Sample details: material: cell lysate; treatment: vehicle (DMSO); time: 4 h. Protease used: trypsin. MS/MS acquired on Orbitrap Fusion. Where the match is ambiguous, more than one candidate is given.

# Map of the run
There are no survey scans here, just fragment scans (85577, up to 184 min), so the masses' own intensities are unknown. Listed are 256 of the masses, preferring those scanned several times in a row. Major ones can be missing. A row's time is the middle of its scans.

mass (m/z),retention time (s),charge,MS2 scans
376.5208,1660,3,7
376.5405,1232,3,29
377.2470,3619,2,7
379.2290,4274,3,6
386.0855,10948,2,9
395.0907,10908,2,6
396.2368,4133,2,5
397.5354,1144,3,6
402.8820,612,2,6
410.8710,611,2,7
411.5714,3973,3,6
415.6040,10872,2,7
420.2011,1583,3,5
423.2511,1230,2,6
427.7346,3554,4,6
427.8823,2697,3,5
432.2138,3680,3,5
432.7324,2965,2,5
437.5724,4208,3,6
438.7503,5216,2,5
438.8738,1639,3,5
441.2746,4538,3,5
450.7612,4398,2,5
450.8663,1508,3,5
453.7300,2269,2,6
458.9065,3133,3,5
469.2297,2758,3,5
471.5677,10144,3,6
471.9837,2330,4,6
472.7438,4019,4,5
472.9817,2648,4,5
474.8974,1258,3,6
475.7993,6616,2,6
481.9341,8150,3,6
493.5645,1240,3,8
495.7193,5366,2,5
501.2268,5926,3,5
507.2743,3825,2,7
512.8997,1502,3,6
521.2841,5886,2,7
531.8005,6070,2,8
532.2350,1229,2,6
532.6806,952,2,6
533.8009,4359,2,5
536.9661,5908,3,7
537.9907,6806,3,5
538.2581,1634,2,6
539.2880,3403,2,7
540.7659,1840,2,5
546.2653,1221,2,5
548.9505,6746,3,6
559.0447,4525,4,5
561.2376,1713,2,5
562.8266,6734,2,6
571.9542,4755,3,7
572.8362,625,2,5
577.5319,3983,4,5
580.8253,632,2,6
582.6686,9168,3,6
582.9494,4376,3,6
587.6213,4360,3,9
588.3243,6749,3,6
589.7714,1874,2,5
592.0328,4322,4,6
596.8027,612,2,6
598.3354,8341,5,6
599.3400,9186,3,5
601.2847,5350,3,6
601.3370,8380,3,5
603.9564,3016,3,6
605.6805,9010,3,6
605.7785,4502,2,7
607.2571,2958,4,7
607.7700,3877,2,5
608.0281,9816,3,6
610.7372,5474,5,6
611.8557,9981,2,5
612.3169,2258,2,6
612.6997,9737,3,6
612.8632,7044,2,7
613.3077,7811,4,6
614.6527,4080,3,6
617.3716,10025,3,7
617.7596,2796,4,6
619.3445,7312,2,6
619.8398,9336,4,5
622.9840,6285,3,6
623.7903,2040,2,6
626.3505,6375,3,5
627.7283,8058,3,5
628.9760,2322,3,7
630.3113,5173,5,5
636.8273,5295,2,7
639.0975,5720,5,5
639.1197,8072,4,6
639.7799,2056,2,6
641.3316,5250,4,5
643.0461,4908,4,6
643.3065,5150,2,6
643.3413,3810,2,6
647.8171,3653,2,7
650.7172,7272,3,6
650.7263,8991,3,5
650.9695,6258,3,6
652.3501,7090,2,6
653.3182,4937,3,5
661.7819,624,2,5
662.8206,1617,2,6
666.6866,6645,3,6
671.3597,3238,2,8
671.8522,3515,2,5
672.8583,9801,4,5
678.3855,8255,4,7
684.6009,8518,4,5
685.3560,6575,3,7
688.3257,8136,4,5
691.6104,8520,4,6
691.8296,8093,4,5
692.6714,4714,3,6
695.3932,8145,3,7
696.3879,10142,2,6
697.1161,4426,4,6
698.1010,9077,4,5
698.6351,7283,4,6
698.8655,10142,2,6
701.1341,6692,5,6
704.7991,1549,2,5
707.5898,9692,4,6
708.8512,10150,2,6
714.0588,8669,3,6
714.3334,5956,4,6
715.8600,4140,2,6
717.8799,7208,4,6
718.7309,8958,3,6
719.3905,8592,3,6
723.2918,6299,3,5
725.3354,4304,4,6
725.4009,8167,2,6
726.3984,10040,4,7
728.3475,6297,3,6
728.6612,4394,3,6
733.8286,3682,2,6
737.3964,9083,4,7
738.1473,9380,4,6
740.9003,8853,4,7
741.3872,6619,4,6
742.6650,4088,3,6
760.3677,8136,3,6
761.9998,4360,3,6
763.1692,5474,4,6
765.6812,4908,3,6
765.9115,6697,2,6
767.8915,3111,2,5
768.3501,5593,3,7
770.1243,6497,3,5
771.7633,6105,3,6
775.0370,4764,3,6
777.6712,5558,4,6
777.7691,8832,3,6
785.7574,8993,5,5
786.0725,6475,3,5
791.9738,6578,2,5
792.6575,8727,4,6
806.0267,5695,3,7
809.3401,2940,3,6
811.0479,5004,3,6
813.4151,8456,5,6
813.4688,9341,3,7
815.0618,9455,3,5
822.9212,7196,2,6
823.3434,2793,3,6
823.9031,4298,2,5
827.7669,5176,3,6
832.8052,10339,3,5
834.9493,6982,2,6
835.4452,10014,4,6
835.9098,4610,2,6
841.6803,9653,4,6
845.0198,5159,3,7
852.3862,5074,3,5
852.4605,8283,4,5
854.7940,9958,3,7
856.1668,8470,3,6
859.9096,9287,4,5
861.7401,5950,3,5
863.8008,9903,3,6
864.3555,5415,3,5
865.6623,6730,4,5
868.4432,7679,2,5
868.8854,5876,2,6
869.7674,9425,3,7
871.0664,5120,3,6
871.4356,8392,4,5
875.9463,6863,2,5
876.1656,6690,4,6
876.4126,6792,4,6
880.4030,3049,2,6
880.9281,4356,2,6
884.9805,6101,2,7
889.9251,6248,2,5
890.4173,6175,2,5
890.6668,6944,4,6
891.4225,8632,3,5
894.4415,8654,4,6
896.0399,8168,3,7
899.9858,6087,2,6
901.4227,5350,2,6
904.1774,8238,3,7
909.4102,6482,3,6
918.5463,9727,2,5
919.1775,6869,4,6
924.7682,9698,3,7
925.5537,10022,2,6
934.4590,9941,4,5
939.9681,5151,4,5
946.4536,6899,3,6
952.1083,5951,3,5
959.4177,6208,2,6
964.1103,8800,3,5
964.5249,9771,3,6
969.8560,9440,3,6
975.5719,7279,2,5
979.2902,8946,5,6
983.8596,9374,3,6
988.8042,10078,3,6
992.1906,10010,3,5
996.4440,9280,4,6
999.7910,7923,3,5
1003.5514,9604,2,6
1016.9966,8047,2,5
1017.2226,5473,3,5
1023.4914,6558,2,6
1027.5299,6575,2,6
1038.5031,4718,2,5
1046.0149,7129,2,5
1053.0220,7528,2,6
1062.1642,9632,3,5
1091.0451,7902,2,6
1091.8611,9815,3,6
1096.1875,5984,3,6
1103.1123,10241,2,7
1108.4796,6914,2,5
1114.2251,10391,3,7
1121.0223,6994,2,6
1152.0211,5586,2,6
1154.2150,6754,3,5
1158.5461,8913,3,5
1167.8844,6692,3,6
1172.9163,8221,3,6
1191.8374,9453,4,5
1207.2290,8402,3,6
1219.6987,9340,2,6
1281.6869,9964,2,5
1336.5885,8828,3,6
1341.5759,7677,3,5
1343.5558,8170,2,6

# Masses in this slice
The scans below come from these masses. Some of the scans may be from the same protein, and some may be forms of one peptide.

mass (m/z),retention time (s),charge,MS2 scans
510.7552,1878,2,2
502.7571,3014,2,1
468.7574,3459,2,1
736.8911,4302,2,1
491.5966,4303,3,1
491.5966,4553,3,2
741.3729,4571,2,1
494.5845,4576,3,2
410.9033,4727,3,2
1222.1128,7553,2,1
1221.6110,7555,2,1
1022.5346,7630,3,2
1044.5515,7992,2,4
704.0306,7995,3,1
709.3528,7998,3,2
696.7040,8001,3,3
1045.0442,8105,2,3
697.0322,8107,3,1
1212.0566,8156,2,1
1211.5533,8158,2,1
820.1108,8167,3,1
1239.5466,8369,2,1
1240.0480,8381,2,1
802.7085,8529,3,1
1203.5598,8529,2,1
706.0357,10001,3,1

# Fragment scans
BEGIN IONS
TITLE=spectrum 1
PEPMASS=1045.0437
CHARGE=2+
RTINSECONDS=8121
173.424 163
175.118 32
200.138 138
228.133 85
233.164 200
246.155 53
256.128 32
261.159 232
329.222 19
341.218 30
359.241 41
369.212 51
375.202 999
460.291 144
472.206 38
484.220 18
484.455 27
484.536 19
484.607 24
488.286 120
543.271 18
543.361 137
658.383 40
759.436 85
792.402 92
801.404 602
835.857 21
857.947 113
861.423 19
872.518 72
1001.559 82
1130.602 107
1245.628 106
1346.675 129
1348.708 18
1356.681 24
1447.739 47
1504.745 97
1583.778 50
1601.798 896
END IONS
Annotated peaks: 175.118 -> y1 | 246.155 -> y2 | 359.241 -> y3 | 543.361 -> y5 | 658.383 -> y6 | 759.436 -> y7 | 872.518 -> y8 | 1001.559 -> y9 | 1130.602 -> y10 | 1245.628 -> y11 | 1346.675 -> y12 | 1447.739 -> y13 | 1504.745 -> y14 | 1601.798 -> y15 | 801.404 -> y15++ | 857.947 -> y16++ | 261.159 -> b2 | 375.202 -> b3 | 488.286 -> b4 | 1583.778 -> y15-H2O | 792.402 -> y15-H2O++ | 233.164 -> a2 | 460.291 -> a4 | 200.138 -> IN-CO internal | 228.133 -> IN internal | 256.128 -> PGT internal | 341.218 -> INL internal | 369.212 -> LPGT internal | 472.206 -> PGTTD internal
Candidate: FINLPGTTDQ(+0.98)ELTDALIAR (99%)
Protein: a variant or close relative of Iron-containing alcohol dehydrogenase (WMQ36_09375, A0ABV1D474, Enterocloster hominis)

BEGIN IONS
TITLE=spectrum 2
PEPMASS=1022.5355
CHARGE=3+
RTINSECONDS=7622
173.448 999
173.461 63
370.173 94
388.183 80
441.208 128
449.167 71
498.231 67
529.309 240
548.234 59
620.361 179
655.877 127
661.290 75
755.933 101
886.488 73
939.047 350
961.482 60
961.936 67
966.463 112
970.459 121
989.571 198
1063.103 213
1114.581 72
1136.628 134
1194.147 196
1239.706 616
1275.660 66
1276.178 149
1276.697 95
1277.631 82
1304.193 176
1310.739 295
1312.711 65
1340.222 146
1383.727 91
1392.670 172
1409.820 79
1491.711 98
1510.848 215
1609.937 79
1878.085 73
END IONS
Annotated peaks: 529.309 -> y5 | 1239.706 -> y12 | 620.361 -> y12++ | 1310.739 -> y13 | 655.877 -> y13++ | 1409.820 -> y14 | 1510.848 -> y15 | 755.933 -> y15++ | 1609.937 -> y16 | 939.047 -> y19++ | 989.571 -> y20++ | 1063.103 -> y21++ | 1136.628 -> y22++ | 1194.147 -> y23++ | 1304.193 -> y25++ | 388.183 -> b5 | 370.173 -> b5-H2O | 441.208 -> b6-H2O | 498.231 -> b7-H2O | 661.290 -> b8-H2O
Candidate: ATAGSAGYDFFTPVAVTVAPGESVKIPTGVR (90%)
Protein: dUTP diphosphatase (dut, C0CXR0, [Clostridium] asparagiforme)

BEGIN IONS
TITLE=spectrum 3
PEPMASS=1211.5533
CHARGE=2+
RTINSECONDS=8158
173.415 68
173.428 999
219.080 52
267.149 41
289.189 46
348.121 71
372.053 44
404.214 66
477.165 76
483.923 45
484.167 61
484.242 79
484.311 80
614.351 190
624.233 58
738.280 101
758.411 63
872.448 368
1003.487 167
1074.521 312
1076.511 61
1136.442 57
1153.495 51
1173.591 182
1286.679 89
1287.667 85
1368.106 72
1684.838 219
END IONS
Annotated peaks: 289.189 -> y3 | 404.214 -> y4 | 614.351 -> y6 | 758.411 -> y8 | 872.448 -> y10 | 1003.487 -> y11 | 1074.521 -> y12 | 1173.591 -> y13 | 1286.679 -> y14 | 1684.838 -> y17 | 219.080 -> b2 | 348.121 -> b3 | 477.165 -> b4 | 624.233 -> b5 | 738.280 -> b6 | 1136.442 -> b9
Candidate: AM(+15.99)EEFNPDWIVAMGGGSPIDAAK (99%)
Protein: a variant or close relative of Iron-containing alcohol dehydrogenase (WMQ36_09375, A0ABV1D474, Enterocloster hominis)

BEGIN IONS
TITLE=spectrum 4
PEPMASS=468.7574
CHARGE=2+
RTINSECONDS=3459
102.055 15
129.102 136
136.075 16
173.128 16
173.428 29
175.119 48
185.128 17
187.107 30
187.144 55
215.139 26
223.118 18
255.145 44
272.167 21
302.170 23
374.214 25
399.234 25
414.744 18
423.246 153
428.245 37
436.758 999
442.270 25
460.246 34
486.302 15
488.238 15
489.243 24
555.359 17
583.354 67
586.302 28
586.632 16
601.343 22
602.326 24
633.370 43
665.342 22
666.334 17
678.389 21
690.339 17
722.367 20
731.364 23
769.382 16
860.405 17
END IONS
Annotated peaks: 175.119 -> y1 | 486.302 -> y4 | 633.370 -> y5 | 665.342 -> b5 | 255.145 -> y2-NH3 | 601.343 -> b5-CH4SO | 436.758 -> prec-CH4SO++ | 460.246 -> prec-NH3++
Candidate: M(+15.99)RFTLPR (90%)
Protein: Iron-containing alcohol dehydrogenase (WMQ36_09375, A0ABV1D474, Enterocloster hominis)

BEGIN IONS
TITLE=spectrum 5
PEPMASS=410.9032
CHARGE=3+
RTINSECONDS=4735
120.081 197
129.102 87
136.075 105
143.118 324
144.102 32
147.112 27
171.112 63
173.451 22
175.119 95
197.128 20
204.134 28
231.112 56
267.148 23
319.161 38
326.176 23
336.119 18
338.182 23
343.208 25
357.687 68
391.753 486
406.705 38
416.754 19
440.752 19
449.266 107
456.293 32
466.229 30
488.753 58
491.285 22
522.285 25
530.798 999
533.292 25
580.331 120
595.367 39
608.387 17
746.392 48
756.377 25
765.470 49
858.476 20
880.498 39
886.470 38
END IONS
Annotated peaks: 175.119 -> y1 | 343.208 -> y3 | 456.293 -> y4 | 391.753 -> y7++ | 449.266 -> y8++ | 530.798 -> y9++ | 580.331 -> y10++ | 171.112 -> b2 | 595.367 -> y5-NH3 | 765.470 -> y7-NH3 | 880.498 -> y8-NH3 | 440.752 -> y8-NH3++ | 522.285 -> y9-NH3++ | 143.118 -> a2 | 336.119 -> YDG internal | 136.075 -> imm Y
Candidate: AVYDGIRLPAR (99%)
Protein: dUTP diphosphatase (dut, C0CXR0, [Clostridium] asparagiforme)

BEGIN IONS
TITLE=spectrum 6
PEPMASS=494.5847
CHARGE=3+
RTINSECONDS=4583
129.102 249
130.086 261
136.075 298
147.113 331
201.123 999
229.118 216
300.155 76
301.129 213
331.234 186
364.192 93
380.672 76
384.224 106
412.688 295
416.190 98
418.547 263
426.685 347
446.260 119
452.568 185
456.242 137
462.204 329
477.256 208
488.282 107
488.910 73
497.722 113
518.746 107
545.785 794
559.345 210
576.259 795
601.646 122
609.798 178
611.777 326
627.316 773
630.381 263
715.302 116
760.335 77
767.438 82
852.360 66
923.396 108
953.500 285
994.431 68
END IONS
Annotated peaks: 147.113 -> y1 | 331.234 -> y3 | 446.260 -> y4 | 559.345 -> y5 | 630.381 -> y6 | 767.438 -> y7 | 384.224 -> y7++ | 953.500 -> y9 | 477.256 -> y9++ | 545.785 -> y10++ | 364.192 -> y10+++ | 627.316 -> y11++ | 418.547 -> y11+++ | 456.242 -> y12+++ | 229.118 -> b2 | 715.302 -> b6 | 852.360 -> b7 | 426.685 -> b7++ | 923.396 -> b8 | 462.204 -> b8++ | 518.746 -> b9++ | 576.259 -> b10++ | 611.777 -> b11++ | 129.102 -> y1-H2O | 130.086 -> y1-NH3 | 201.123 -> a2 | 488.910 -> prec-NH3+++ | 300.155 -> ALD internal | 301.129 -> YH internal | 136.075 -> imm Y
Candidate: DLYHGEHALDALK (99%)
Protein: a variant or close relative of Iron-containing alcohol dehydrogenase (WMQ36_09375, A0ABV1D474, Enterocloster hominis)

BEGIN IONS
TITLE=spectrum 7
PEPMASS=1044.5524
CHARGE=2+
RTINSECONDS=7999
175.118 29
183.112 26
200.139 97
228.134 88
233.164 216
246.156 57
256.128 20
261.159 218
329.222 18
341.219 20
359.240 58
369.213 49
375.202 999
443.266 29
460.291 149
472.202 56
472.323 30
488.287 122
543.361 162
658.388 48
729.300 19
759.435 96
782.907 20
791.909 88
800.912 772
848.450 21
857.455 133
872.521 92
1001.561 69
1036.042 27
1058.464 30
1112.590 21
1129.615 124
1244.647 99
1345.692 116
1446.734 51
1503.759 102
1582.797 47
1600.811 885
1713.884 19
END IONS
Compared with scan 1, this peptide measures about 0.98 Da lighter. Recurring here: that scan's y1, y2, y3, y5, y6, y7, y8 and y9. Moved by the same mass: that scan's y10 to 1129.615, y11 to 1244.647, y12 to 1345.692, y13 to 1446.734, y14 to 1503.759.
Annotated peaks: 175.118 -> y1 | 246.156 -> y2 | 359.240 -> y3 | 472.323 -> y4 | 543.361 -> y5 | 658.388 -> y6 | 759.435 -> y7 | 872.521 -> y8 | 1001.561 -> y9 | 1129.615 -> y10 | 1244.647 -> y11 | 1345.692 -> y12 | 1446.734 -> y13 | 1503.759 -> y14 | 1600.811 -> y15 | 800.912 -> y15++ | 1713.884 -> y16 | 857.455 -> y16++ | 261.159 -> b2 | 375.202 -> b3 | 488.287 -> b4 | 1112.590 -> y10-NH3 | 1582.797 -> y15-H2O | 791.909 -> y15-H2O++ | 848.450 -> y16-H2O++ | 233.164 -> a2 | 460.291 -> a4 | 1036.042 -> prec-NH3++ | 200.139 -> IN-CO internal | 228.134 -> IN internal | 256.128 -> PGT internal | 341.219 -> INL internal | 369.213 -> LPGT internal | 472.202 -> PGTTD internal
Candidate: FINLPGTTDQELTDALIAR (99%)
Protein: a variant or close relative of Iron-containing alcohol dehydrogenase (WMQ36_09375, A0ABV1D474, Enterocloster hominis)

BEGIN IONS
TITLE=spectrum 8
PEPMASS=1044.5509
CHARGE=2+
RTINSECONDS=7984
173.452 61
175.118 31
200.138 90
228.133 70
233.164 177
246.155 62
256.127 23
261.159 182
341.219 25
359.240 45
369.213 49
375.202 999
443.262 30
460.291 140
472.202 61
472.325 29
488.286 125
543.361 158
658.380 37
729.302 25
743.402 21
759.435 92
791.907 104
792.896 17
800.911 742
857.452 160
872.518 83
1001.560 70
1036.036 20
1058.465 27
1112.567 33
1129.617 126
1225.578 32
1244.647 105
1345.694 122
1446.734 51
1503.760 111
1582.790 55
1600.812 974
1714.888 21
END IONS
The same precursor as scan 7 and at about the same time. Recurring here: scan 7's y10, y11, y12, y13, y14, y15, y15++ and y16++.
Annotated peaks: 175.118 -> y1 | 246.155 -> y2 | 359.240 -> y3 | 472.325 -> y4 | 543.361 -> y5 | 658.380 -> y6 | 759.435 -> y7 | 872.518 -> y8 | 1001.560 -> y9 | 1129.617 -> y10 | 1244.647 -> y11 | 1345.694 -> y12 | 1446.734 -> y13 | 1503.760 -> y14 | 1600.812 -> y15 | 800.911 -> y15++ | 857.452 -> y16++ | 261.159 -> b2 | 375.202 -> b3 | 488.286 -> b4 | 743.402 -> b7 | 1582.790 -> y15-H2O | 791.907 -> y15-H2O++ | 233.164 -> a2 | 460.291 -> a4 | 1036.036 -> prec-NH3++ | 200.138 -> IN-CO internal | 228.133 -> IN internal | 256.127 -> PGT internal | 341.219 -> INL internal | 369.213 -> LPGT internal | 472.202 -> PGTTD internal
Candidate: FINLPGTTDQELTDALIAR (99%)
Protein: a variant or close relative of Iron-containing alcohol dehydrogenase (WMQ36_09375, A0ABV1D474, Enterocloster hominis)

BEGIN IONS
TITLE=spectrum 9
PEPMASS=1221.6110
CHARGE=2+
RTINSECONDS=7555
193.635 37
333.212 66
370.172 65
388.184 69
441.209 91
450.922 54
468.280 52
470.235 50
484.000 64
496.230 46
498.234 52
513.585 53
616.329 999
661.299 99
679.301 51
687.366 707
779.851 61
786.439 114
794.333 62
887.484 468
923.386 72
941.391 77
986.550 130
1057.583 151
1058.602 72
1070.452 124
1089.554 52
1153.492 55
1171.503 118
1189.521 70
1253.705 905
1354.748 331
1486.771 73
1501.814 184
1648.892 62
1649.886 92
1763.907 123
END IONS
Against scan 2, the neutral mass is about 623.38 Da lighter. Recurring here: that scan's b5. Shifted by that mass: that scan's y12 to 616.329 (y6 here), y13 to 687.366 (y7 here), y14 to 786.439 (y8 here), y15 to 887.484 (y9 here), y16 to 986.550 (y10 here).
Annotated peaks: 333.212 -> y3 | 616.329 -> y6 | 687.366 -> y7 | 786.439 -> y8 | 887.484 -> y9 | 986.550 -> y10 | 1057.583 -> y11 | 1253.705 -> y13 | 1354.748 -> y14 | 1501.814 -> y15 | 1648.892 -> y16 | 1763.907 -> y17 | 388.184 -> b5 | 679.301 -> b8 | 794.333 -> b9 | 941.391 -> b10 | 1189.521 -> b12 | 370.172 -> b5-H2O | 441.209 -> b6-H2O | 498.234 -> b7-H2O | 661.299 -> b8-H2O | 923.386 -> b10-H2O | 1070.452 -> b11-H2O | 1171.503 -> b12-H2O | 468.280 -> PVAVT internal | 1649.886 -> y16 iso1
Candidate: ATAGSAGYDFFTPVAVTVAPGESVK (99%)
Protein: dUTP diphosphatase (dut, C0CXR0, [Clostridium] asparagiforme)

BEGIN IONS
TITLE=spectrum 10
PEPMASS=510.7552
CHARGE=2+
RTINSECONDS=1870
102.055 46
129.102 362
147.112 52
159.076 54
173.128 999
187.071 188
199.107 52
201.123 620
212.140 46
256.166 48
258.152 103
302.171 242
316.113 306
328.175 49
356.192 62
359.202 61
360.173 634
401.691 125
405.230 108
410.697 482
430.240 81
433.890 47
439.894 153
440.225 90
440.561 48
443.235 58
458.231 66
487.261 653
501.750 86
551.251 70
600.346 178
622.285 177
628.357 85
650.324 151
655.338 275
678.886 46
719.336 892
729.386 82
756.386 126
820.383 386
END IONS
Annotated peaks: 147.112 -> y1 | 551.251 -> y4 | 622.285 -> y5 | 719.336 -> y6 | 360.173 -> y6++ | 820.383 -> y7 | 410.697 -> y7++ | 201.123 -> b2 | 302.171 -> b3 | 129.102 -> y1-H2O | 655.338 -> y6-CH4SO | 328.175 -> y6-CH4SO++ | 756.386 -> y7-CH4SO | 401.691 -> y7-H2O++ | 458.231 -> y8-H2O++ | 173.128 -> a2 | 501.750 -> prec-H2O++ | 199.107 -> TP internal | 102.055 -> imm E
Candidate: SITPAQM(+15.99)EK (99%)
Protein: a variant or close relative of Iron-containing alcohol dehydrogenase (WMQ36_09375, A0ABV1D474, Enterocloster hominis)

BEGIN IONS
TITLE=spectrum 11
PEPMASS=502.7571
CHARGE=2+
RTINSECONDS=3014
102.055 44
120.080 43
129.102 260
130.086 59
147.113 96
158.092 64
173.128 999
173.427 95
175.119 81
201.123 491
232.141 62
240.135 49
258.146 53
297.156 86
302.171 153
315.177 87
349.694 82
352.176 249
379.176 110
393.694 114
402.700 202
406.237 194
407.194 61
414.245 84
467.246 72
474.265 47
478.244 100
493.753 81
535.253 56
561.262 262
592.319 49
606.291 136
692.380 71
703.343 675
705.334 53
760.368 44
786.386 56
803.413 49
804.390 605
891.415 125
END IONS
Compared with scan 10, this peptide measures about 16.00 Da lighter. Shared peaks include scan 10's b2, b3 and y1. Shifted by that mass, divided by the ion's charge: scan 10's y4 to 535.253, y5 to 606.291, y6 to 703.343, y6++ to 352.176, y7 to 804.390.
Annotated peaks: 147.113 -> y1 | 407.194 -> y3 | 535.253 -> y4 | 606.291 -> y5 | 703.343 -> y6 | 352.176 -> y6++ | 804.390 -> y7 | 402.700 -> y7++ | 201.123 -> b2 | 302.171 -> b3 | 129.102 -> y1-H2O | 130.086 -> y1-NH3 | 258.146 -> y2-H2O | 786.386 -> y7-H2O | 393.694 -> y7-H2O++ | 173.128 -> a2 | 493.753 -> prec-H2O++ | 297.156 -> PAQ internal | 102.055 -> imm E
Candidate: SITPAQMEK (99%)
Protein: a variant or close relative of Iron-containing alcohol dehydrogenase (WMQ36_09375, A0ABV1D474, Enterocloster hominis)

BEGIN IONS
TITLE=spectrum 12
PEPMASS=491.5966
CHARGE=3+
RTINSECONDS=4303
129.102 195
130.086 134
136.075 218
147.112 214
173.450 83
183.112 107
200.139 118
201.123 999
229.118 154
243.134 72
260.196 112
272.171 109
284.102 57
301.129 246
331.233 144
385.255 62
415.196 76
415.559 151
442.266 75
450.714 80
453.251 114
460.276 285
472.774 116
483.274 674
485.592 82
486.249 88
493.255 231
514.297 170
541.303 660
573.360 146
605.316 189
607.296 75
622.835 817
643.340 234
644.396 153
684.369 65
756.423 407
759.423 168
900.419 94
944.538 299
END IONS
Annotated peaks: 147.112 -> y1 | 260.196 -> y2 | 331.233 -> y3 | 460.276 -> y4 | 573.360 -> y5 | 644.396 -> y6 | 759.423 -> y7 | 944.538 -> y9 | 472.774 -> y9++ | 541.303 -> y10++ | 622.835 -> y11++ | 415.559 -> y11+++ | 453.251 -> y12+++ | 229.118 -> b2 | 415.196 -> b7++ | 900.419 -> b8 | 450.714 -> b8++ | 607.296 -> b11++ | 129.102 -> y1-H2O | 130.086 -> y1-NH3 | 442.266 -> y4-H2O | 201.123 -> a2 | 485.592 -> prec-H2O+++ | 243.134 -> LE internal | 301.129 -> YH internal | 136.075 -> imm Y
Candidate: DLYHGKDALEALK (50%); DLYHGKDAIEALK (50%)
Protein: Iron-containing alcohol dehydrogenase (WMQ36_09375, A0ABV1D474, Enterocloster hominis)
Probably co-isolated: QVLEEIPR, 2+, precursor 492.28. Ions: 272.171 -> y2 | 385.255 -> y3 | 514.297 -> y4 | 643.340 -> y5 | 756.423 -> y6

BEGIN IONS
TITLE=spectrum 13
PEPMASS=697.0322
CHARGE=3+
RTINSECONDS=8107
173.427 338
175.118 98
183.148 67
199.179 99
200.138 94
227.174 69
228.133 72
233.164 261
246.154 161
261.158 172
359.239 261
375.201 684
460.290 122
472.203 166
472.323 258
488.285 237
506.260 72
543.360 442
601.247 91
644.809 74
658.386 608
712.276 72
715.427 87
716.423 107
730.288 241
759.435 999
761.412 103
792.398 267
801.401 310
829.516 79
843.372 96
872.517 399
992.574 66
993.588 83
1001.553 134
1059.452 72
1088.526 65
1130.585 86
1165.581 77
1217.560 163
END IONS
The same neutral mass as scan 1, in a different charge state and at about the same time. The peaks in common include scan 1's y2, y3, y5, y6, y7, y8, y9 and y15++.
Annotated peaks: 175.118 -> y1 | 246.154 -> y2 | 359.239 -> y3 | 472.323 -> y4 | 543.360 -> y5 | 658.386 -> y6 | 759.435 -> y7 | 872.517 -> y8 | 1001.553 -> y9 | 801.401 -> y15++ | 261.158 -> b2 | 375.201 -> b3 | 488.285 -> b4 | 1088.526 -> b10 | 1217.560 -> b11 | 792.398 -> y15-H2O++ | 233.164 -> a2 | 460.290 -> a4 | 199.179 -> LI-CO internal | 200.138 -> IN-CO internal | 227.174 -> LI internal | 228.133 -> IN internal | 472.203 -> PGTTD internal | 601.247 -> PGTTDQ(+0.98) internal
Candidate: FINLPGTTDQ(+0.98)ELTDALIAR (95%)
Protein: a variant or close relative of Iron-containing alcohol dehydrogenase (WMQ36_09375, A0ABV1D474, Enterocloster hominis)

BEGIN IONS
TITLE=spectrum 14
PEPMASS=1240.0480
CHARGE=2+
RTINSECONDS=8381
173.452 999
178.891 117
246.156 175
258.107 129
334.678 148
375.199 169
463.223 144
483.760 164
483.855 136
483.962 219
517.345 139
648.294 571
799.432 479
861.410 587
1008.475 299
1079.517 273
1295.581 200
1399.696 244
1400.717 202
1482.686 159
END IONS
Annotated peaks: 246.156 -> y2 | 375.199 -> y3 | 648.294 -> y6 | 861.410 -> y9 | 1008.475 -> y10 | 1079.517 -> y11 | 1295.581 -> y13 | 463.223 -> b4 | 258.107 -> EQ internal
Candidate: VSFEQFSGDWTDAFGGVSADEAR isolated at M+1 (90%)
Protein: dUTP diphosphatase (dut, C0CXR0, [Clostridium] asparagiforme)

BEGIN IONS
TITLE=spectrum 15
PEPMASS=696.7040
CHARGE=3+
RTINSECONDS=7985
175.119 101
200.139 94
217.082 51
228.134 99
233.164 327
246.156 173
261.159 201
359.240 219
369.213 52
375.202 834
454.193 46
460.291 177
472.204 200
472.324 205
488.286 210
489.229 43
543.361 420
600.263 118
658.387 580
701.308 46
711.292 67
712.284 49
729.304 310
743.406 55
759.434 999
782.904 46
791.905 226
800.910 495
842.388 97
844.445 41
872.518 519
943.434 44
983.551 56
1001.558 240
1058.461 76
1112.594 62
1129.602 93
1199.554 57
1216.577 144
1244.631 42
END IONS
The same neutral mass as scan 7, at another charge and at about the same time. Recurring here: that scan's y3, y4, y5, y6, y7, y8, y9 and y15++.
Annotated peaks: 175.119 -> y1 | 246.156 -> y2 | 359.240 -> y3 | 472.324 -> y4 | 543.361 -> y5 | 658.387 -> y6 | 759.434 -> y7 | 872.518 -> y8 | 1001.558 -> y9 | 800.910 -> y15++ | 261.159 -> b2 | 375.202 -> b3 | 488.286 -> b4 | 743.406 -> b7 | 1216.577 -> b11 | 983.551 -> y9-H2O | 1112.594 -> y10-NH3 | 791.905 -> y15-H2O++ | 1199.554 -> b11-NH3 | 233.164 -> a2 | 460.291 -> a4 | 200.139 -> IN-CO internal | 217.082 -> TD internal | 228.134 -> IN internal | 369.213 -> LPGT internal | 472.204 -> PGTTD internal | 600.263 -> PGTTDQ internal
Candidate: FINLPGTTDQELTDALIAR (99%)
Protein: a variant or close relative of Iron-containing alcohol dehydrogenase (WMQ36_09375, A0ABV1D474, Enterocloster hominis)

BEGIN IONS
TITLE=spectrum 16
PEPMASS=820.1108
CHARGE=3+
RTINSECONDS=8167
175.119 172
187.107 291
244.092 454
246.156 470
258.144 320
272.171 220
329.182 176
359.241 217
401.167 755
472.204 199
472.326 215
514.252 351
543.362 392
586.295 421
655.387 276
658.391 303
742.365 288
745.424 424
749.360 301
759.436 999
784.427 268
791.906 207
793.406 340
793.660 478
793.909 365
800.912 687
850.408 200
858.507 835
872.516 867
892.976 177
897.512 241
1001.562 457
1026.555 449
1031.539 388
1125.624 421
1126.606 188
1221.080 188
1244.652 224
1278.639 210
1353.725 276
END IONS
Relative to scan 7, the neutral mass is about 370.22 Da heavier. Shared peaks include scan 7's y4, y5, y6, y7, y8, y9, y11 and y15++. Moved by the same mass: scan 7's b3 to 745.424 (b6 here), b4 to 858.507 (b7 here).
Annotated peaks: 175.119 -> y1 | 246.156 -> y2 | 359.241 -> y3 | 472.326 -> y4 | 543.362 -> y5 | 658.391 -> y6 | 759.436 -> y7 | 872.516 -> y8 | 1001.562 -> y9 | 1244.652 -> y11 | 800.912 -> y15++ | 745.424 -> b6 | 858.507 -> b7 | 793.909 -> b14++ | 791.906 -> y15-H2O++ | 244.092 -> DQ internal | 258.144 -> AK(+58.01) internal | 472.204 -> PGTTD internal
Candidate: IAK(+58.01)FINLPGTTDQELTDALIAR (70%)
Protein: a variant or close relative of Iron-containing alcohol dehydrogenase (WMQ36_09375, A0ABV1D474, Enterocloster hominis), if the peptide is right

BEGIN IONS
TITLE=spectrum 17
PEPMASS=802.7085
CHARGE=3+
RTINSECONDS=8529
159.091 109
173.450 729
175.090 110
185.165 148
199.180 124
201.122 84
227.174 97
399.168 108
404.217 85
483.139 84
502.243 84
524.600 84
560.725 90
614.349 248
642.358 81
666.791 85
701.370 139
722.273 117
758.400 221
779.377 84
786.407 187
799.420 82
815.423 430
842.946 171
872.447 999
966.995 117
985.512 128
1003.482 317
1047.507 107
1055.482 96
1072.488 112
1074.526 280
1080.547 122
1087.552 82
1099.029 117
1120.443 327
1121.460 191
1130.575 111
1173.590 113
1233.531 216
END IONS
Relative to scan 3, the neutral mass is about 15.99 Da lighter. Shared peaks include that scan's y4, y6, y8, y10, y11, y12 and y13. Shifted by that mass: scan 3's b9 to 1120.443.
Annotated peaks: 404.217 -> y4 | 614.349 -> y6 | 701.370 -> y7 | 758.400 -> y8 | 815.423 -> y9 | 872.447 -> y10 | 1003.482 -> y11 | 502.243 -> y11++ | 1074.526 -> y12 | 1173.590 -> y13 | 722.273 -> b6 | 1120.443 -> b9 | 1233.531 -> b10 | 201.122 -> y2-NH3 | 175.090 -> a2 | 159.091 -> imm W
Candidate: AMEEFNPDWIVAMGGGSPIDAAK (99%)
Protein: a variant or close relative of Iron-containing alcohol dehydrogenase (WMQ36_09375, A0ABV1D474, Enterocloster hominis)

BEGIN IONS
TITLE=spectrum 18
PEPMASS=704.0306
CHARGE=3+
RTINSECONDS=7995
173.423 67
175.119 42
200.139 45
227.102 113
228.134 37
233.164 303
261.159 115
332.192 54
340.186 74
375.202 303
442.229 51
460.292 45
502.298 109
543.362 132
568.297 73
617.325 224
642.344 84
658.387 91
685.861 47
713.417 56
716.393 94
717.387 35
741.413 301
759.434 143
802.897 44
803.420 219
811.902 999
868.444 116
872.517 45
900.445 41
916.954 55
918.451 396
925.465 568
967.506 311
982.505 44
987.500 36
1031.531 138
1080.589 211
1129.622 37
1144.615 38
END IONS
Compared with scan 7, this peptide measures about 21.98 Da heavier. The peaks in common include that scan's b2, b3, y1, y5, y6, y7, y8 and y10. Moved by the same mass, divided by the ion's charge: scan 7's y15++ to 811.902, y16++ to 868.444.
Annotated peaks: 175.119 -> y1 | 543.362 -> y5 | 658.387 -> y6 | 759.434 -> y7 | 872.517 -> y8 | 1129.622 -> y10 | 811.902 -> y15++ | 868.444 -> y16++ | 925.465 -> y17++ | 261.159 -> b2 | 375.202 -> b3 | 802.897 -> y15-H2O++ | 916.954 -> y17-NH3++ | 233.164 -> a2 | 200.139 -> IN-CO internal | 228.134 -> IN internal
Candidate: FINLPGTTDQELTDALIAR and a sodium ion in place of a proton (+21.982 Da), position not fixed by the fragments (90%)
Protein: a variant or close relative of Iron-containing alcohol dehydrogenase (WMQ36_09375, A0ABV1D474, Enterocloster hominis)

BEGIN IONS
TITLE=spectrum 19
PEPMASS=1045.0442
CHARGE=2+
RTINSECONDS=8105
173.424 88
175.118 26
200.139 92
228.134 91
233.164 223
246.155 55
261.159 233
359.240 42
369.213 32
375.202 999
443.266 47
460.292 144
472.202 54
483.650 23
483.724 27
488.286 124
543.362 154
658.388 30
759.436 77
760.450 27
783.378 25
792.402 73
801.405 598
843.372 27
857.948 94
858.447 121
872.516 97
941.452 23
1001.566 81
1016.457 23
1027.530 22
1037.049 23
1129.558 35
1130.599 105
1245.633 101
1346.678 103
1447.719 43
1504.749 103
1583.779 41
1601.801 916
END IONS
The same neutral mass as scan 13, in a different charge state and at about the same time. The peaks in common include scan 13's y2, y3, y5, y6, y7, y8, y9 and y15++.
Annotated peaks: 175.118 -> y1 | 246.155 -> y2 | 359.240 -> y3 | 543.362 -> y5 | 658.388 -> y6 | 759.436 -> y7 | 872.516 -> y8 | 1001.566 -> y9 | 1130.599 -> y10 | 1245.633 -> y11 | 1346.678 -> y12 | 1447.719 -> y13 | 1504.749 -> y14 | 1601.801 -> y15 | 801.405 -> y15++ | 857.948 -> y16++ | 261.159 -> b2 | 375.202 -> b3 | 488.286 -> b4 | 1583.779 -> y15-H2O | 792.402 -> y15-H2O++ | 233.164 -> a2 | 460.292 -> a4 | 200.139 -> IN-CO internal | 228.134 -> IN internal | 369.213 -> LPGT internal | 472.202 -> PGTTD internal | 858.447 -> y16++ iso1
Candidate: FINLPGTTDQ(+0.98)ELTDALIAR (99%)
Protein: a variant or close relative of Iron-containing alcohol dehydrogenase (WMQ36_09375, A0ABV1D474, Enterocloster hominis)

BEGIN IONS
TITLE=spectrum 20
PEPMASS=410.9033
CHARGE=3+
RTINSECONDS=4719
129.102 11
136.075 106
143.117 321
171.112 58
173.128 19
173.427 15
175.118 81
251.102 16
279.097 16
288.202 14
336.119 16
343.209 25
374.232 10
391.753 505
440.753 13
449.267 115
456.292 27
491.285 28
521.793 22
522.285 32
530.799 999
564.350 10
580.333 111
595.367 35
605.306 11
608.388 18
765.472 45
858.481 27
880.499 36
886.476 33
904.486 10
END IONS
The same precursor as scan 5 and at about the same time. Recurring here: scan 5's b2, y1, y3, y4, y7++, y8++, y9++ and y10++.
Annotated peaks: 175.118 -> y1 | 343.209 -> y3 | 456.292 -> y4 | 391.753 -> y7++ | 449.267 -> y8++ | 530.799 -> y9++ | 580.333 -> y10++ | 171.112 -> b2 | 595.367 -> y5-NH3 | 765.472 -> y7-NH3 | 880.499 -> y8-NH3 | 440.753 -> y8-NH3++ | 521.793 -> y9-H2O++ | 522.285 -> y9-NH3++ | 143.117 -> a2 | 251.102 -> YD-CO internal | 279.097 -> YD internal | 336.119 -> YDG internal | 136.075 -> imm Y
Candidate: AVYDGIRLPAR (99%)
Protein: dUTP diphosphatase (dut, C0CXR0, [Clostridium] asparagiforme)

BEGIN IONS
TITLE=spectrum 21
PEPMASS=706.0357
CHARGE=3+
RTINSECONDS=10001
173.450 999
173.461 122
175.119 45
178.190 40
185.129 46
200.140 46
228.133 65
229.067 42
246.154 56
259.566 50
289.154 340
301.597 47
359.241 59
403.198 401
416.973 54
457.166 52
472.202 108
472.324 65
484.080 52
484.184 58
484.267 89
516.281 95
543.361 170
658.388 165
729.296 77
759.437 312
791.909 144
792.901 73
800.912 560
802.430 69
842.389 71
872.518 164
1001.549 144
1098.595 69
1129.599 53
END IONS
Compared with scan 7, this peptide measures about 28.00 Da heavier. The peaks in common include scan 7's y2, y3, y4, y5, y6, y7, y8 and y15++. Shifted by that mass: scan 7's b2 to 289.154, b3 to 403.198, b4 to 516.281.
Annotated peaks: 175.119 -> y1 | 246.154 -> y2 | 359.241 -> y3 | 472.324 -> y4 | 543.361 -> y5 | 658.388 -> y6 | 759.437 -> y7 | 872.518 -> y8 | 800.912 -> y15++ | 289.154 -> b2 | 403.198 -> b3 | 516.281 -> b4 | 791.909 -> y15-H2O++ | 185.129 -> AL internal | 200.140 -> IN-CO internal | 228.133 -> IN internal | 472.202 -> PGTTD internal
Candidate: (+27.99)-FINLPGTTDQELTDALIAR (85%)
Protein: a variant or close relative of Iron-containing alcohol dehydrogenase (WMQ36_09375, A0ABV1D474, Enterocloster hominis)

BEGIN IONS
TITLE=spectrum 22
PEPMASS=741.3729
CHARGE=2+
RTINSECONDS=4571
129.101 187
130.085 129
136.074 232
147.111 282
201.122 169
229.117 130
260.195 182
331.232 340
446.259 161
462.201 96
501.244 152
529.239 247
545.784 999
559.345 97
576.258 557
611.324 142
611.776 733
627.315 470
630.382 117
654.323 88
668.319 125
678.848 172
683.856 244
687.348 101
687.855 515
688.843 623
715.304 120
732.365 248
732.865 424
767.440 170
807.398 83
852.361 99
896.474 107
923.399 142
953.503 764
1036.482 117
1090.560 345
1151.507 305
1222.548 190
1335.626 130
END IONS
The same neutral mass as scan 6, at another charge and at about the same time. Shared peaks include that scan's y3, y4, y5, y6, y7, y9, y10++ and y11++.
Annotated peaks: 147.111 -> y1 | 260.195 -> y2 | 331.232 -> y3 | 446.259 -> y4 | 559.345 -> y5 | 630.382 -> y6 | 767.440 -> y7 | 896.474 -> y8 | 953.503 -> y9 | 1090.560 -> y10 | 545.784 -> y10++ | 627.315 -> y11++ | 683.856 -> y12++ | 229.117 -> b2 | 529.239 -> b4 | 715.304 -> b6 | 852.361 -> b7 | 923.399 -> b8 | 462.201 -> b8++ | 1036.482 -> b9 | 1151.507 -> b10 | 576.258 -> b10++ | 1222.548 -> b11 | 611.776 -> b11++ | 1335.626 -> b12 | 668.319 -> b12++ | 129.101 -> y1-H2O | 130.085 -> y1-NH3 | 201.122 -> a2 | 501.244 -> a4 | 732.365 -> prec-H2O++ | 732.865 -> prec-NH3++ | 136.074 -> imm Y
Candidate: DLYHGEHALDALK (99%)
Protein: a variant or close relative of Iron-containing alcohol dehydrogenase (WMQ36_09375, A0ABV1D474, Enterocloster hominis)

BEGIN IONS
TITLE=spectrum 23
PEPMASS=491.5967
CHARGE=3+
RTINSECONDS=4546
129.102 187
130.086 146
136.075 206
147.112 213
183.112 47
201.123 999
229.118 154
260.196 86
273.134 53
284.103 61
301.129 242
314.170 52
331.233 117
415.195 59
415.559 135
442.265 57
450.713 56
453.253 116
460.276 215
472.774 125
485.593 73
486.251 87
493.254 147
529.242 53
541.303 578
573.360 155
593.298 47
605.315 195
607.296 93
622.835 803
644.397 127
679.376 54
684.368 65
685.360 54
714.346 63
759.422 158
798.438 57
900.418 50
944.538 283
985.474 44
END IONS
Annotated peaks: 147.112 -> y1 | 260.196 -> y2 | 331.233 -> y3 | 460.276 -> y4 | 573.360 -> y5 | 644.397 -> y6 | 759.422 -> y7 | 944.538 -> y9 | 472.774 -> y9++ | 541.303 -> y10++ | 622.835 -> y11++ | 415.559 -> y11+++ | 679.376 -> y12++ | 453.253 -> y12+++ | 229.118 -> b2 | 529.242 -> b4 | 415.195 -> b7++ | 900.418 -> b8 | 450.713 -> b8++ | 607.296 -> b11++ | 129.102 -> y1-H2O | 130.086 -> y1-NH3 | 442.265 -> y4-H2O | 201.123 -> a2 | 485.593 -> prec-H2O+++ | 273.134 -> YH-CO internal | 301.129 -> YH internal | 314.170 -> ALE internal | 136.075 -> imm Y
Candidate: DLYHGKDALEALK (50%); DLYHGKDAIEALK (50%)
Protein: Iron-containing alcohol dehydrogenase (WMQ36_09375, A0ABV1D474, Enterocloster hominis)

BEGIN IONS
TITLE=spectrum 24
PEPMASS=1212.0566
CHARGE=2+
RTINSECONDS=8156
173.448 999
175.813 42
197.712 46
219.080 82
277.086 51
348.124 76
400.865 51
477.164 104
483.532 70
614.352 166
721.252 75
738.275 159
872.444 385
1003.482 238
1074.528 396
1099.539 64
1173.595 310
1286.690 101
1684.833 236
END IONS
Annotated peaks: 614.352 -> y6 | 872.444 -> y10 | 1003.482 -> y11 | 1074.528 -> y12 | 1173.595 -> y13 | 1286.690 -> y14 | 1684.833 -> y17 | 219.080 -> b2 | 348.124 -> b3 | 477.164 -> b4 | 738.275 -> b6 | 721.252 -> b6-NH3 | 277.086 -> M(+15.99)E internal
Candidate: AM(+15.99)EEFNPDWIVAMGGGSPIDAAK isolated at M+1 (90%)
Protein: a variant or close relative of Iron-containing alcohol dehydrogenase (WMQ36_09375, A0ABV1D474, Enterocloster hominis)

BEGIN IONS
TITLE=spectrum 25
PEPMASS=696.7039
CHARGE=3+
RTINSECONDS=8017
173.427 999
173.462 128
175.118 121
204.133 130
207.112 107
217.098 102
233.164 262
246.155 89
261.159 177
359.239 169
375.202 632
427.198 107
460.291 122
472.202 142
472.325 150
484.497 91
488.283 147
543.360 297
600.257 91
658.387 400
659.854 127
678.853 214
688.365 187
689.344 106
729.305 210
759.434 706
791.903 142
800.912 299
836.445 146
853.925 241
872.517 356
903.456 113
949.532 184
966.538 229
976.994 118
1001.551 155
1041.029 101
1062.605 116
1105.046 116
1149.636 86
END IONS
The same precursor as scan 15. Recurring here: scan 15's y3, y4, y5, y6, y7, y8, y9 and y15++.
Annotated peaks: 175.118 -> y1 | 246.155 -> y2 | 359.239 -> y3 | 472.325 -> y4 | 543.360 -> y5 | 658.387 -> y6 | 759.434 -> y7 | 872.517 -> y8 | 1001.551 -> y9 | 800.912 -> y15++ | 261.159 -> b2 | 375.202 -> b3 | 488.283 -> b4 | 791.903 -> y15-H2O++ | 233.164 -> a2 | 460.291 -> a4 | 472.202 -> PGTTD internal | 600.257 -> PGTTDQ internal
Candidate: FINLPGTTDQELTDALIAR (99%)
Protein: a variant or close relative of Iron-containing alcohol dehydrogenase (WMQ36_09375, A0ABV1D474, Enterocloster hominis)

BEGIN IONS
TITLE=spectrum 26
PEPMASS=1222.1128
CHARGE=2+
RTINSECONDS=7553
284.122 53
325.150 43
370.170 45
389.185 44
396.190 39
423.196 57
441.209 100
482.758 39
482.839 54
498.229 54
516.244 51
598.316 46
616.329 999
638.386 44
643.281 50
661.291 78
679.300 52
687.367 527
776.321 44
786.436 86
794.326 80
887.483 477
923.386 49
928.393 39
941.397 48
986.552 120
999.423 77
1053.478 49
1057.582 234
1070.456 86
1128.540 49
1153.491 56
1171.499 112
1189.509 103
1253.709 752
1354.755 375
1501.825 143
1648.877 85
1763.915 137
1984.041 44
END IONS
Annotated peaks: 616.329 -> y6 | 687.367 -> y7 | 786.436 -> y8 | 887.483 -> y9 | 986.552 -> y10 | 1057.582 -> y11 | 1253.709 -> y13 | 1354.755 -> y14 | 1501.825 -> y15 | 1648.877 -> y16 | 1763.915 -> y17 | 516.244 -> b7 | 679.300 -> b8 | 794.326 -> b9 | 941.397 -> b10 | 1189.509 -> b12 | 598.316 -> y6-H2O | 370.170 -> b5-H2O | 441.209 -> b6-H2O | 498.229 -> b7-H2O | 661.291 -> b8-H2O | 776.321 -> b9-H2O | 923.386 -> b10-H2O | 1070.456 -> b11-H2O | 1171.499 -> b12-H2O | 284.122 -> PGE internal | 396.190 -> FFT internal
Candidate: ATAGSAGYDFFTPVAVTVAPGESVK isolated at M+1 (99%)
Protein: dUTP diphosphatase (dut, C0CXR0, [Clostridium] asparagiforme)

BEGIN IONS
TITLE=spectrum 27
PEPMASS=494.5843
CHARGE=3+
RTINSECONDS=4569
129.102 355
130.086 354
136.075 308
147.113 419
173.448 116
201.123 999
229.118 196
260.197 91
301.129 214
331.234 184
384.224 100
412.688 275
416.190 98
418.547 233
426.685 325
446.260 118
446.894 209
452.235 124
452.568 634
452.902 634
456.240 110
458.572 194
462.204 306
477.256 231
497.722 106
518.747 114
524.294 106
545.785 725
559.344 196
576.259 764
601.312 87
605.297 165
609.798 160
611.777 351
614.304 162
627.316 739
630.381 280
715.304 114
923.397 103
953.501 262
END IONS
The same neutral mass as scan 22, in a different charge state and at about the same time. Recurring here: scan 22's y2, y3, y4, y5, y6, y9, y10++ and y11++.
Annotated peaks: 147.113 -> y1 | 260.197 -> y2 | 331.234 -> y3 | 446.260 -> y4 | 559.344 -> y5 | 630.381 -> y6 | 384.224 -> y7++ | 953.501 -> y9 | 477.256 -> y9++ | 545.785 -> y10++ | 627.316 -> y11++ | 418.547 -> y11+++ | 456.240 -> y12+++ | 229.118 -> b2 | 715.304 -> b6 | 426.685 -> b7++ | 923.397 -> b8 | 462.204 -> b8++ | 518.747 -> b9++ | 576.259 -> b10++ | 611.777 -> b11++ | 129.102 -> y1-H2O | 130.086 -> y1-NH3 | 201.123 -> a2 | 301.129 -> YH internal | 136.075 -> imm Y
Candidate: DLYHGEHALDALK (99%)
Protein: a variant or close relative of Iron-containing alcohol dehydrogenase (WMQ36_09375, A0ABV1D474, Enterocloster hominis)

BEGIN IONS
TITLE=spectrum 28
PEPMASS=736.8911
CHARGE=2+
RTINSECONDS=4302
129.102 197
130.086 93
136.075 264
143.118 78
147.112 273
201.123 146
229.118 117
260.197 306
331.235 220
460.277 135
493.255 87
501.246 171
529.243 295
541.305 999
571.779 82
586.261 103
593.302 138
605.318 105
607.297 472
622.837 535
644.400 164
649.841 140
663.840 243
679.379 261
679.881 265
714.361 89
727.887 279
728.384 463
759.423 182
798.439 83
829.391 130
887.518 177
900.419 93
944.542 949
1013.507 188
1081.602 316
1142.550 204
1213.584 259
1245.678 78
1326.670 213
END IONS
Annotated peaks: 147.112 -> y1 | 260.197 -> y2 | 331.235 -> y3 | 460.277 -> y4 | 644.400 -> y6 | 759.423 -> y7 | 887.518 -> y8 | 944.542 -> y9 | 1081.602 -> y10 | 541.305 -> y10++ | 622.837 -> y11++ | 679.379 -> y12++ | 229.118 -> b2 | 529.243 -> b4 | 586.261 -> b5 | 714.361 -> b6 | 829.391 -> b7 | 900.419 -> b8 | 1013.507 -> b9 | 1142.550 -> b10 | 571.779 -> b10++ | 1213.584 -> b11 | 607.297 -> b11++ | 1326.670 -> b12 | 663.840 -> b12++ | 129.102 -> y1-H2O | 130.086 -> y1-NH3 | 201.123 -> a2 | 501.246 -> a4 | 727.887 -> prec-H2O++ | 728.384 -> prec-NH3++ | 136.075 -> imm Y | 679.881 -> y12++ iso1
Candidate: DLYHGKDALEALK (50%); DLYHGKDAIEALK (50%)
Protein: Iron-containing alcohol dehydrogenase (WMQ36_09375, A0ABV1D474, Enterocloster hominis)

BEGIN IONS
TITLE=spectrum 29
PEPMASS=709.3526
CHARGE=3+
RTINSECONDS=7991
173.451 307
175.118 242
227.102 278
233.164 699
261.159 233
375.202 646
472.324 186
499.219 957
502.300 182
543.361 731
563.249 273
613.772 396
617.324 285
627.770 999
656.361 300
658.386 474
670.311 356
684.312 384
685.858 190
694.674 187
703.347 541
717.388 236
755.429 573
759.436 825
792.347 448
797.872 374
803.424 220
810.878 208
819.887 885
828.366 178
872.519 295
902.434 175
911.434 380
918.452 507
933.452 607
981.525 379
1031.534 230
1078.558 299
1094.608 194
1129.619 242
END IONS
Relative to scan 7, the neutral mass is about 37.95 Da heavier. Recurring here: that scan's b3, y1, y4, y5, y6, y7, y8 and y10. Moved by the same mass, divided by the ion's charge: that scan's y15++ to 819.887.
Annotated peaks: 175.118 -> y1 | 472.324 -> y4 | 543.361 -> y5 | 658.386 -> y6 | 759.436 -> y7 | 872.519 -> y8 | 1129.619 -> y10 | 819.887 -> y15++ | 933.452 -> y17++ | 261.159 -> b2 | 375.202 -> b3 | 810.878 -> y15-H2O++ | 233.164 -> a2 | 703.347 -> prec-H2O+++
Candidate: FINLPGTTDQELTDALIAR, carrying a calcium ion in place of two protons (+37.947 Da) at an undetermined site (90%)
Protein: a variant or close relative of Iron-containing alcohol dehydrogenase (WMQ36_09375, A0ABV1D474, Enterocloster hominis)

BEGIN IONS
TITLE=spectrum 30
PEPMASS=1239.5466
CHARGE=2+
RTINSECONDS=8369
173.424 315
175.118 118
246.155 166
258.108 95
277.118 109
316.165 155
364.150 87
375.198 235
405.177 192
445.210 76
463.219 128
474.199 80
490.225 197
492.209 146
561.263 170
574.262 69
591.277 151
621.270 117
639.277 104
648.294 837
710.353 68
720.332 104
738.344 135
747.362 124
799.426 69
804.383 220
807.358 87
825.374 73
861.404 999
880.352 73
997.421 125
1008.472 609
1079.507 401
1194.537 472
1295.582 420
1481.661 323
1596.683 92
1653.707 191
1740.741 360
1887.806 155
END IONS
Annotated peaks: 175.118 -> y1 | 246.155 -> y2 | 375.198 -> y3 | 490.225 -> y4 | 561.263 -> y5 | 648.294 -> y6 | 747.362 -> y7 | 804.383 -> y8 | 861.404 -> y9 | 1008.472 -> y10 | 1079.507 -> y11 | 1194.537 -> y12 | 1295.582 -> y13 | 1481.661 -> y14 | 1596.683 -> y15 | 1653.707 -> y16 | 1740.741 -> y17 | 1887.806 -> y18 | 463.219 -> b4 | 591.277 -> b5 | 738.344 -> b6 | 825.374 -> b7 | 997.421 -> b9 | 316.165 -> b3-H2O | 445.210 -> b4-H2O | 720.332 -> b6-H2O | 807.358 -> b7-H2O | 710.353 -> a6 | 258.108 -> EQ internal | 277.118 -> FE internal | 364.150 -> SFE internal | 405.177 -> FEQ internal | 474.199 -> WTDA internal | 492.209 -> SFEQ internal
Candidate: VSFEQFSGDWTDAFGGVSADEAR (99%)
Protein: dUTP diphosphatase (dut, C0CXR0, [Clostridium] asparagiforme)

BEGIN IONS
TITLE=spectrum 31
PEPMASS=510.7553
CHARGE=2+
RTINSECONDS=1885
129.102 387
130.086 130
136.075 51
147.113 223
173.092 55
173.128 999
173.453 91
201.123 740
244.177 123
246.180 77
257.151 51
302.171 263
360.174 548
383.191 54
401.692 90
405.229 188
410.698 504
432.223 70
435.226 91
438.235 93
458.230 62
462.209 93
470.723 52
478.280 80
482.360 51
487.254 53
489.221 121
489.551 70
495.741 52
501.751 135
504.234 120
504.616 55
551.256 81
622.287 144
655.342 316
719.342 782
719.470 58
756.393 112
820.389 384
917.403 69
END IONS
The same precursor as scan 10 and at about the same time. The peaks in common include that scan's b3, y1, y4, y5, y6, y6++, y7 and y7++.
Annotated peaks: 147.113 -> y1 | 551.256 -> y4 | 622.287 -> y5 | 719.342 -> y6 | 360.174 -> y6++ | 820.389 -> y7 | 410.698 -> y7++ | 201.123 -> b2 | 302.171 -> b3 | 129.102 -> y1-H2O | 130.086 -> y1-NH3 | 487.254 -> y4-CH4SO | 655.342 -> y6-CH4SO | 756.393 -> y7-CH4SO | 401.692 -> y7-H2O++ | 458.230 -> y8-H2O++ | 173.128 -> a2 | 501.751 -> prec-H2O++
Candidate: SITPAQM(+15.99)EK (99%)
Protein: a variant or close relative of Iron-containing alcohol dehydrogenase (WMQ36_09375, A0ABV1D474, Enterocloster hominis)

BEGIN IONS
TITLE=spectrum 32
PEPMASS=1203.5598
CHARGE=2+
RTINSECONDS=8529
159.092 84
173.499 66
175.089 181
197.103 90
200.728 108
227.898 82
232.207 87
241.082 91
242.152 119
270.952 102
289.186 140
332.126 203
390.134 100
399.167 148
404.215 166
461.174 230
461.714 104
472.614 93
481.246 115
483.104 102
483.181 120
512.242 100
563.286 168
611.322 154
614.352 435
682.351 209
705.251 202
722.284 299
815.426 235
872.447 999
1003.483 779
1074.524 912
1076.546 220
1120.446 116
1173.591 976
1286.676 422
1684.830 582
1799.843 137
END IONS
Same neutral mass as scan 17, in a different charge state and at about the same time. Recurring here: that scan's b9, y4, y6, y9, y10, y11, y12 and y13.
Annotated peaks: 289.186 -> y3 | 404.215 -> y4 | 614.352 -> y6 | 815.426 -> y9 | 872.447 -> y10 | 1003.483 -> y11 | 1074.524 -> y12 | 1173.591 -> y13 | 1286.676 -> y14 | 1684.830 -> y17 | 332.126 -> b3 | 461.174 -> b4 | 722.284 -> b6 | 1120.446 -> b9 | 705.251 -> b6-NH3 | 175.089 -> a2 | 390.134 -> MEE internal | 399.167 -> PDW internal | 611.322 -> PDWIV internal | 682.351 -> PDWIVA internal | 159.092 -> imm W
Candidate: AMEEFNPDWIVAMGGGSPIDAAK (99%)
Protein: a variant or close relative of Iron-containing alcohol dehydrogenase (WMQ36_09375, A0ABV1D474, Enterocloster hominis)

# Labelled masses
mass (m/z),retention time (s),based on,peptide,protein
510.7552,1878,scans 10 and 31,SITPAQM(+15.99)EK,a variant or close relative of Iron-containing alcohol dehydrogenase (A0ABV1D474)
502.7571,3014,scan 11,SITPAQMEK,a variant or close relative of Iron-containing alcohol dehydrogenase (A0ABV1D474)
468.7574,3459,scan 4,M(+15.99)RFTLPR,Iron-containing alcohol dehydrogenase (A0ABV1D474)
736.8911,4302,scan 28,DLYHGKDALEALK (I or L uncertain),Iron-containing alcohol dehydrogenase (A0ABV1D474)
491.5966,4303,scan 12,DLYHGKDALEALK (I or L uncertain),Iron-containing alcohol dehydrogenase (A0ABV1D474)
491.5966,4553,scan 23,DLYHGKDALEALK (I or L uncertain),Iron-containing alcohol dehydrogenase (A0ABV1D474)
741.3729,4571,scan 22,DLYHGEHALDALK,a variant or close relative of Iron-containing alcohol dehydrogenase (A0ABV1D474)
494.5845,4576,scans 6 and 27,DLYHGEHALDALK,a variant or close relative of Iron-containing alcohol dehydrogenase (A0ABV1D474)
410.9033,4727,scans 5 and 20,AVYDGIRLPAR,dut
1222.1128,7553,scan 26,ATAGSAGYDFFTPVAVTVAPGESVK isolated at M+1,dut
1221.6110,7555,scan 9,ATAGSAGYDFFTPVAVTVAPGESVK,dut
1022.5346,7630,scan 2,ATAGSAGYDFFTPVAVTVAPGESVKIPTGVR,dut
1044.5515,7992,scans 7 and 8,FINLPGTTDQELTDALIAR,a variant or close relative of Iron-containing alcohol dehydrogenase (A0ABV1D474)
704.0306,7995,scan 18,FINLPGTTDQELTDALIAR with a sodium ion in place of a proton (+21.982 Da) (unlocalised),a variant or close relative of Iron-containing alcohol dehydrogenase (A0ABV1D474)
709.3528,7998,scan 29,FINLPGTTDQELTDALIAR with a calcium ion in place of two protons (+37.947 Da); the site is not settled,a variant or close relative of Iron-containing alcohol dehydrogenase (A0ABV1D474)
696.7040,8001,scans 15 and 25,FINLPGTTDQELTDALIAR,a variant or close relative of Iron-containing alcohol dehydrogenase (A0ABV1D474)
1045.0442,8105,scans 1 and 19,FINLPGTTDQ(+0.98)ELTDALIAR,a variant or close relative of Iron-containing alcohol dehydrogenase (A0ABV1D474)
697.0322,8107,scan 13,FINLPGTTDQ(+0.98)ELTDALIAR,a variant or close relative of Iron-containing alcohol dehydrogenase (A0ABV1D474)
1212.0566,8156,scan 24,AM(+15.99)EEFNPDWIVAMGGGSPIDAAK isolated at M+1,a variant or close relative of Iron-containing alcohol dehydrogenase (A0ABV1D474)
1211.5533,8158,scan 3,AM(+15.99)EEFNPDWIVAMGGGSPIDAAK,a variant or close relative of Iron-containing alcohol dehydrogenase (A0ABV1D474)
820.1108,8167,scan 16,IAK(+58.01)FINLPGTTDQELTDALIAR (uncertain),"a variant or close relative of Iron-containing alcohol dehydrogenase (A0ABV1D474), if the peptide is right"
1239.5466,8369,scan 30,VSFEQFSGDWTDAFGGVSADEAR,dut
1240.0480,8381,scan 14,VSFEQFSGDWTDAFGGVSADEAR isolated at M+1,dut
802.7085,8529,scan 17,AMEEFNPDWIVAMGGGSPIDAAK,a variant or close relative of Iron-containing alcohol dehydrogenase (A0ABV1D474)
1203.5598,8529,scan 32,AMEEFNPDWIVAMGGGSPIDAAK,a variant or close relative of Iron-containing alcohol dehydrogenase (A0ABV1D474)
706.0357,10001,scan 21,(+27.99)-FINLPGTTDQELTDALIAR,a variant or close relative of Iron-containing alcohol dehydrogenase (A0ABV1D474)

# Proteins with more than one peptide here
- Scans 1, 3, 4, 6, 7, 8, 10, 11, 12, 13, 15, 17, 18, 19, 21, 22, 23, 24, 25, 27, 28, 29, 31 and 32: 6 peptides of Iron-containing alcohol dehydrogenase (WMQ36_09375, A0ABV1D474, Enterocloster hominis) or of its close relatives. Scan 16 may belong here too.
- Scans 2, 5, 9, 14, 20, 26 and 30: 4 peptides of dUTP diphosphatase (dut, C0CXR0, [Clostridium] asparagiforme). These scans cover residues 10-74 of its 171 residues.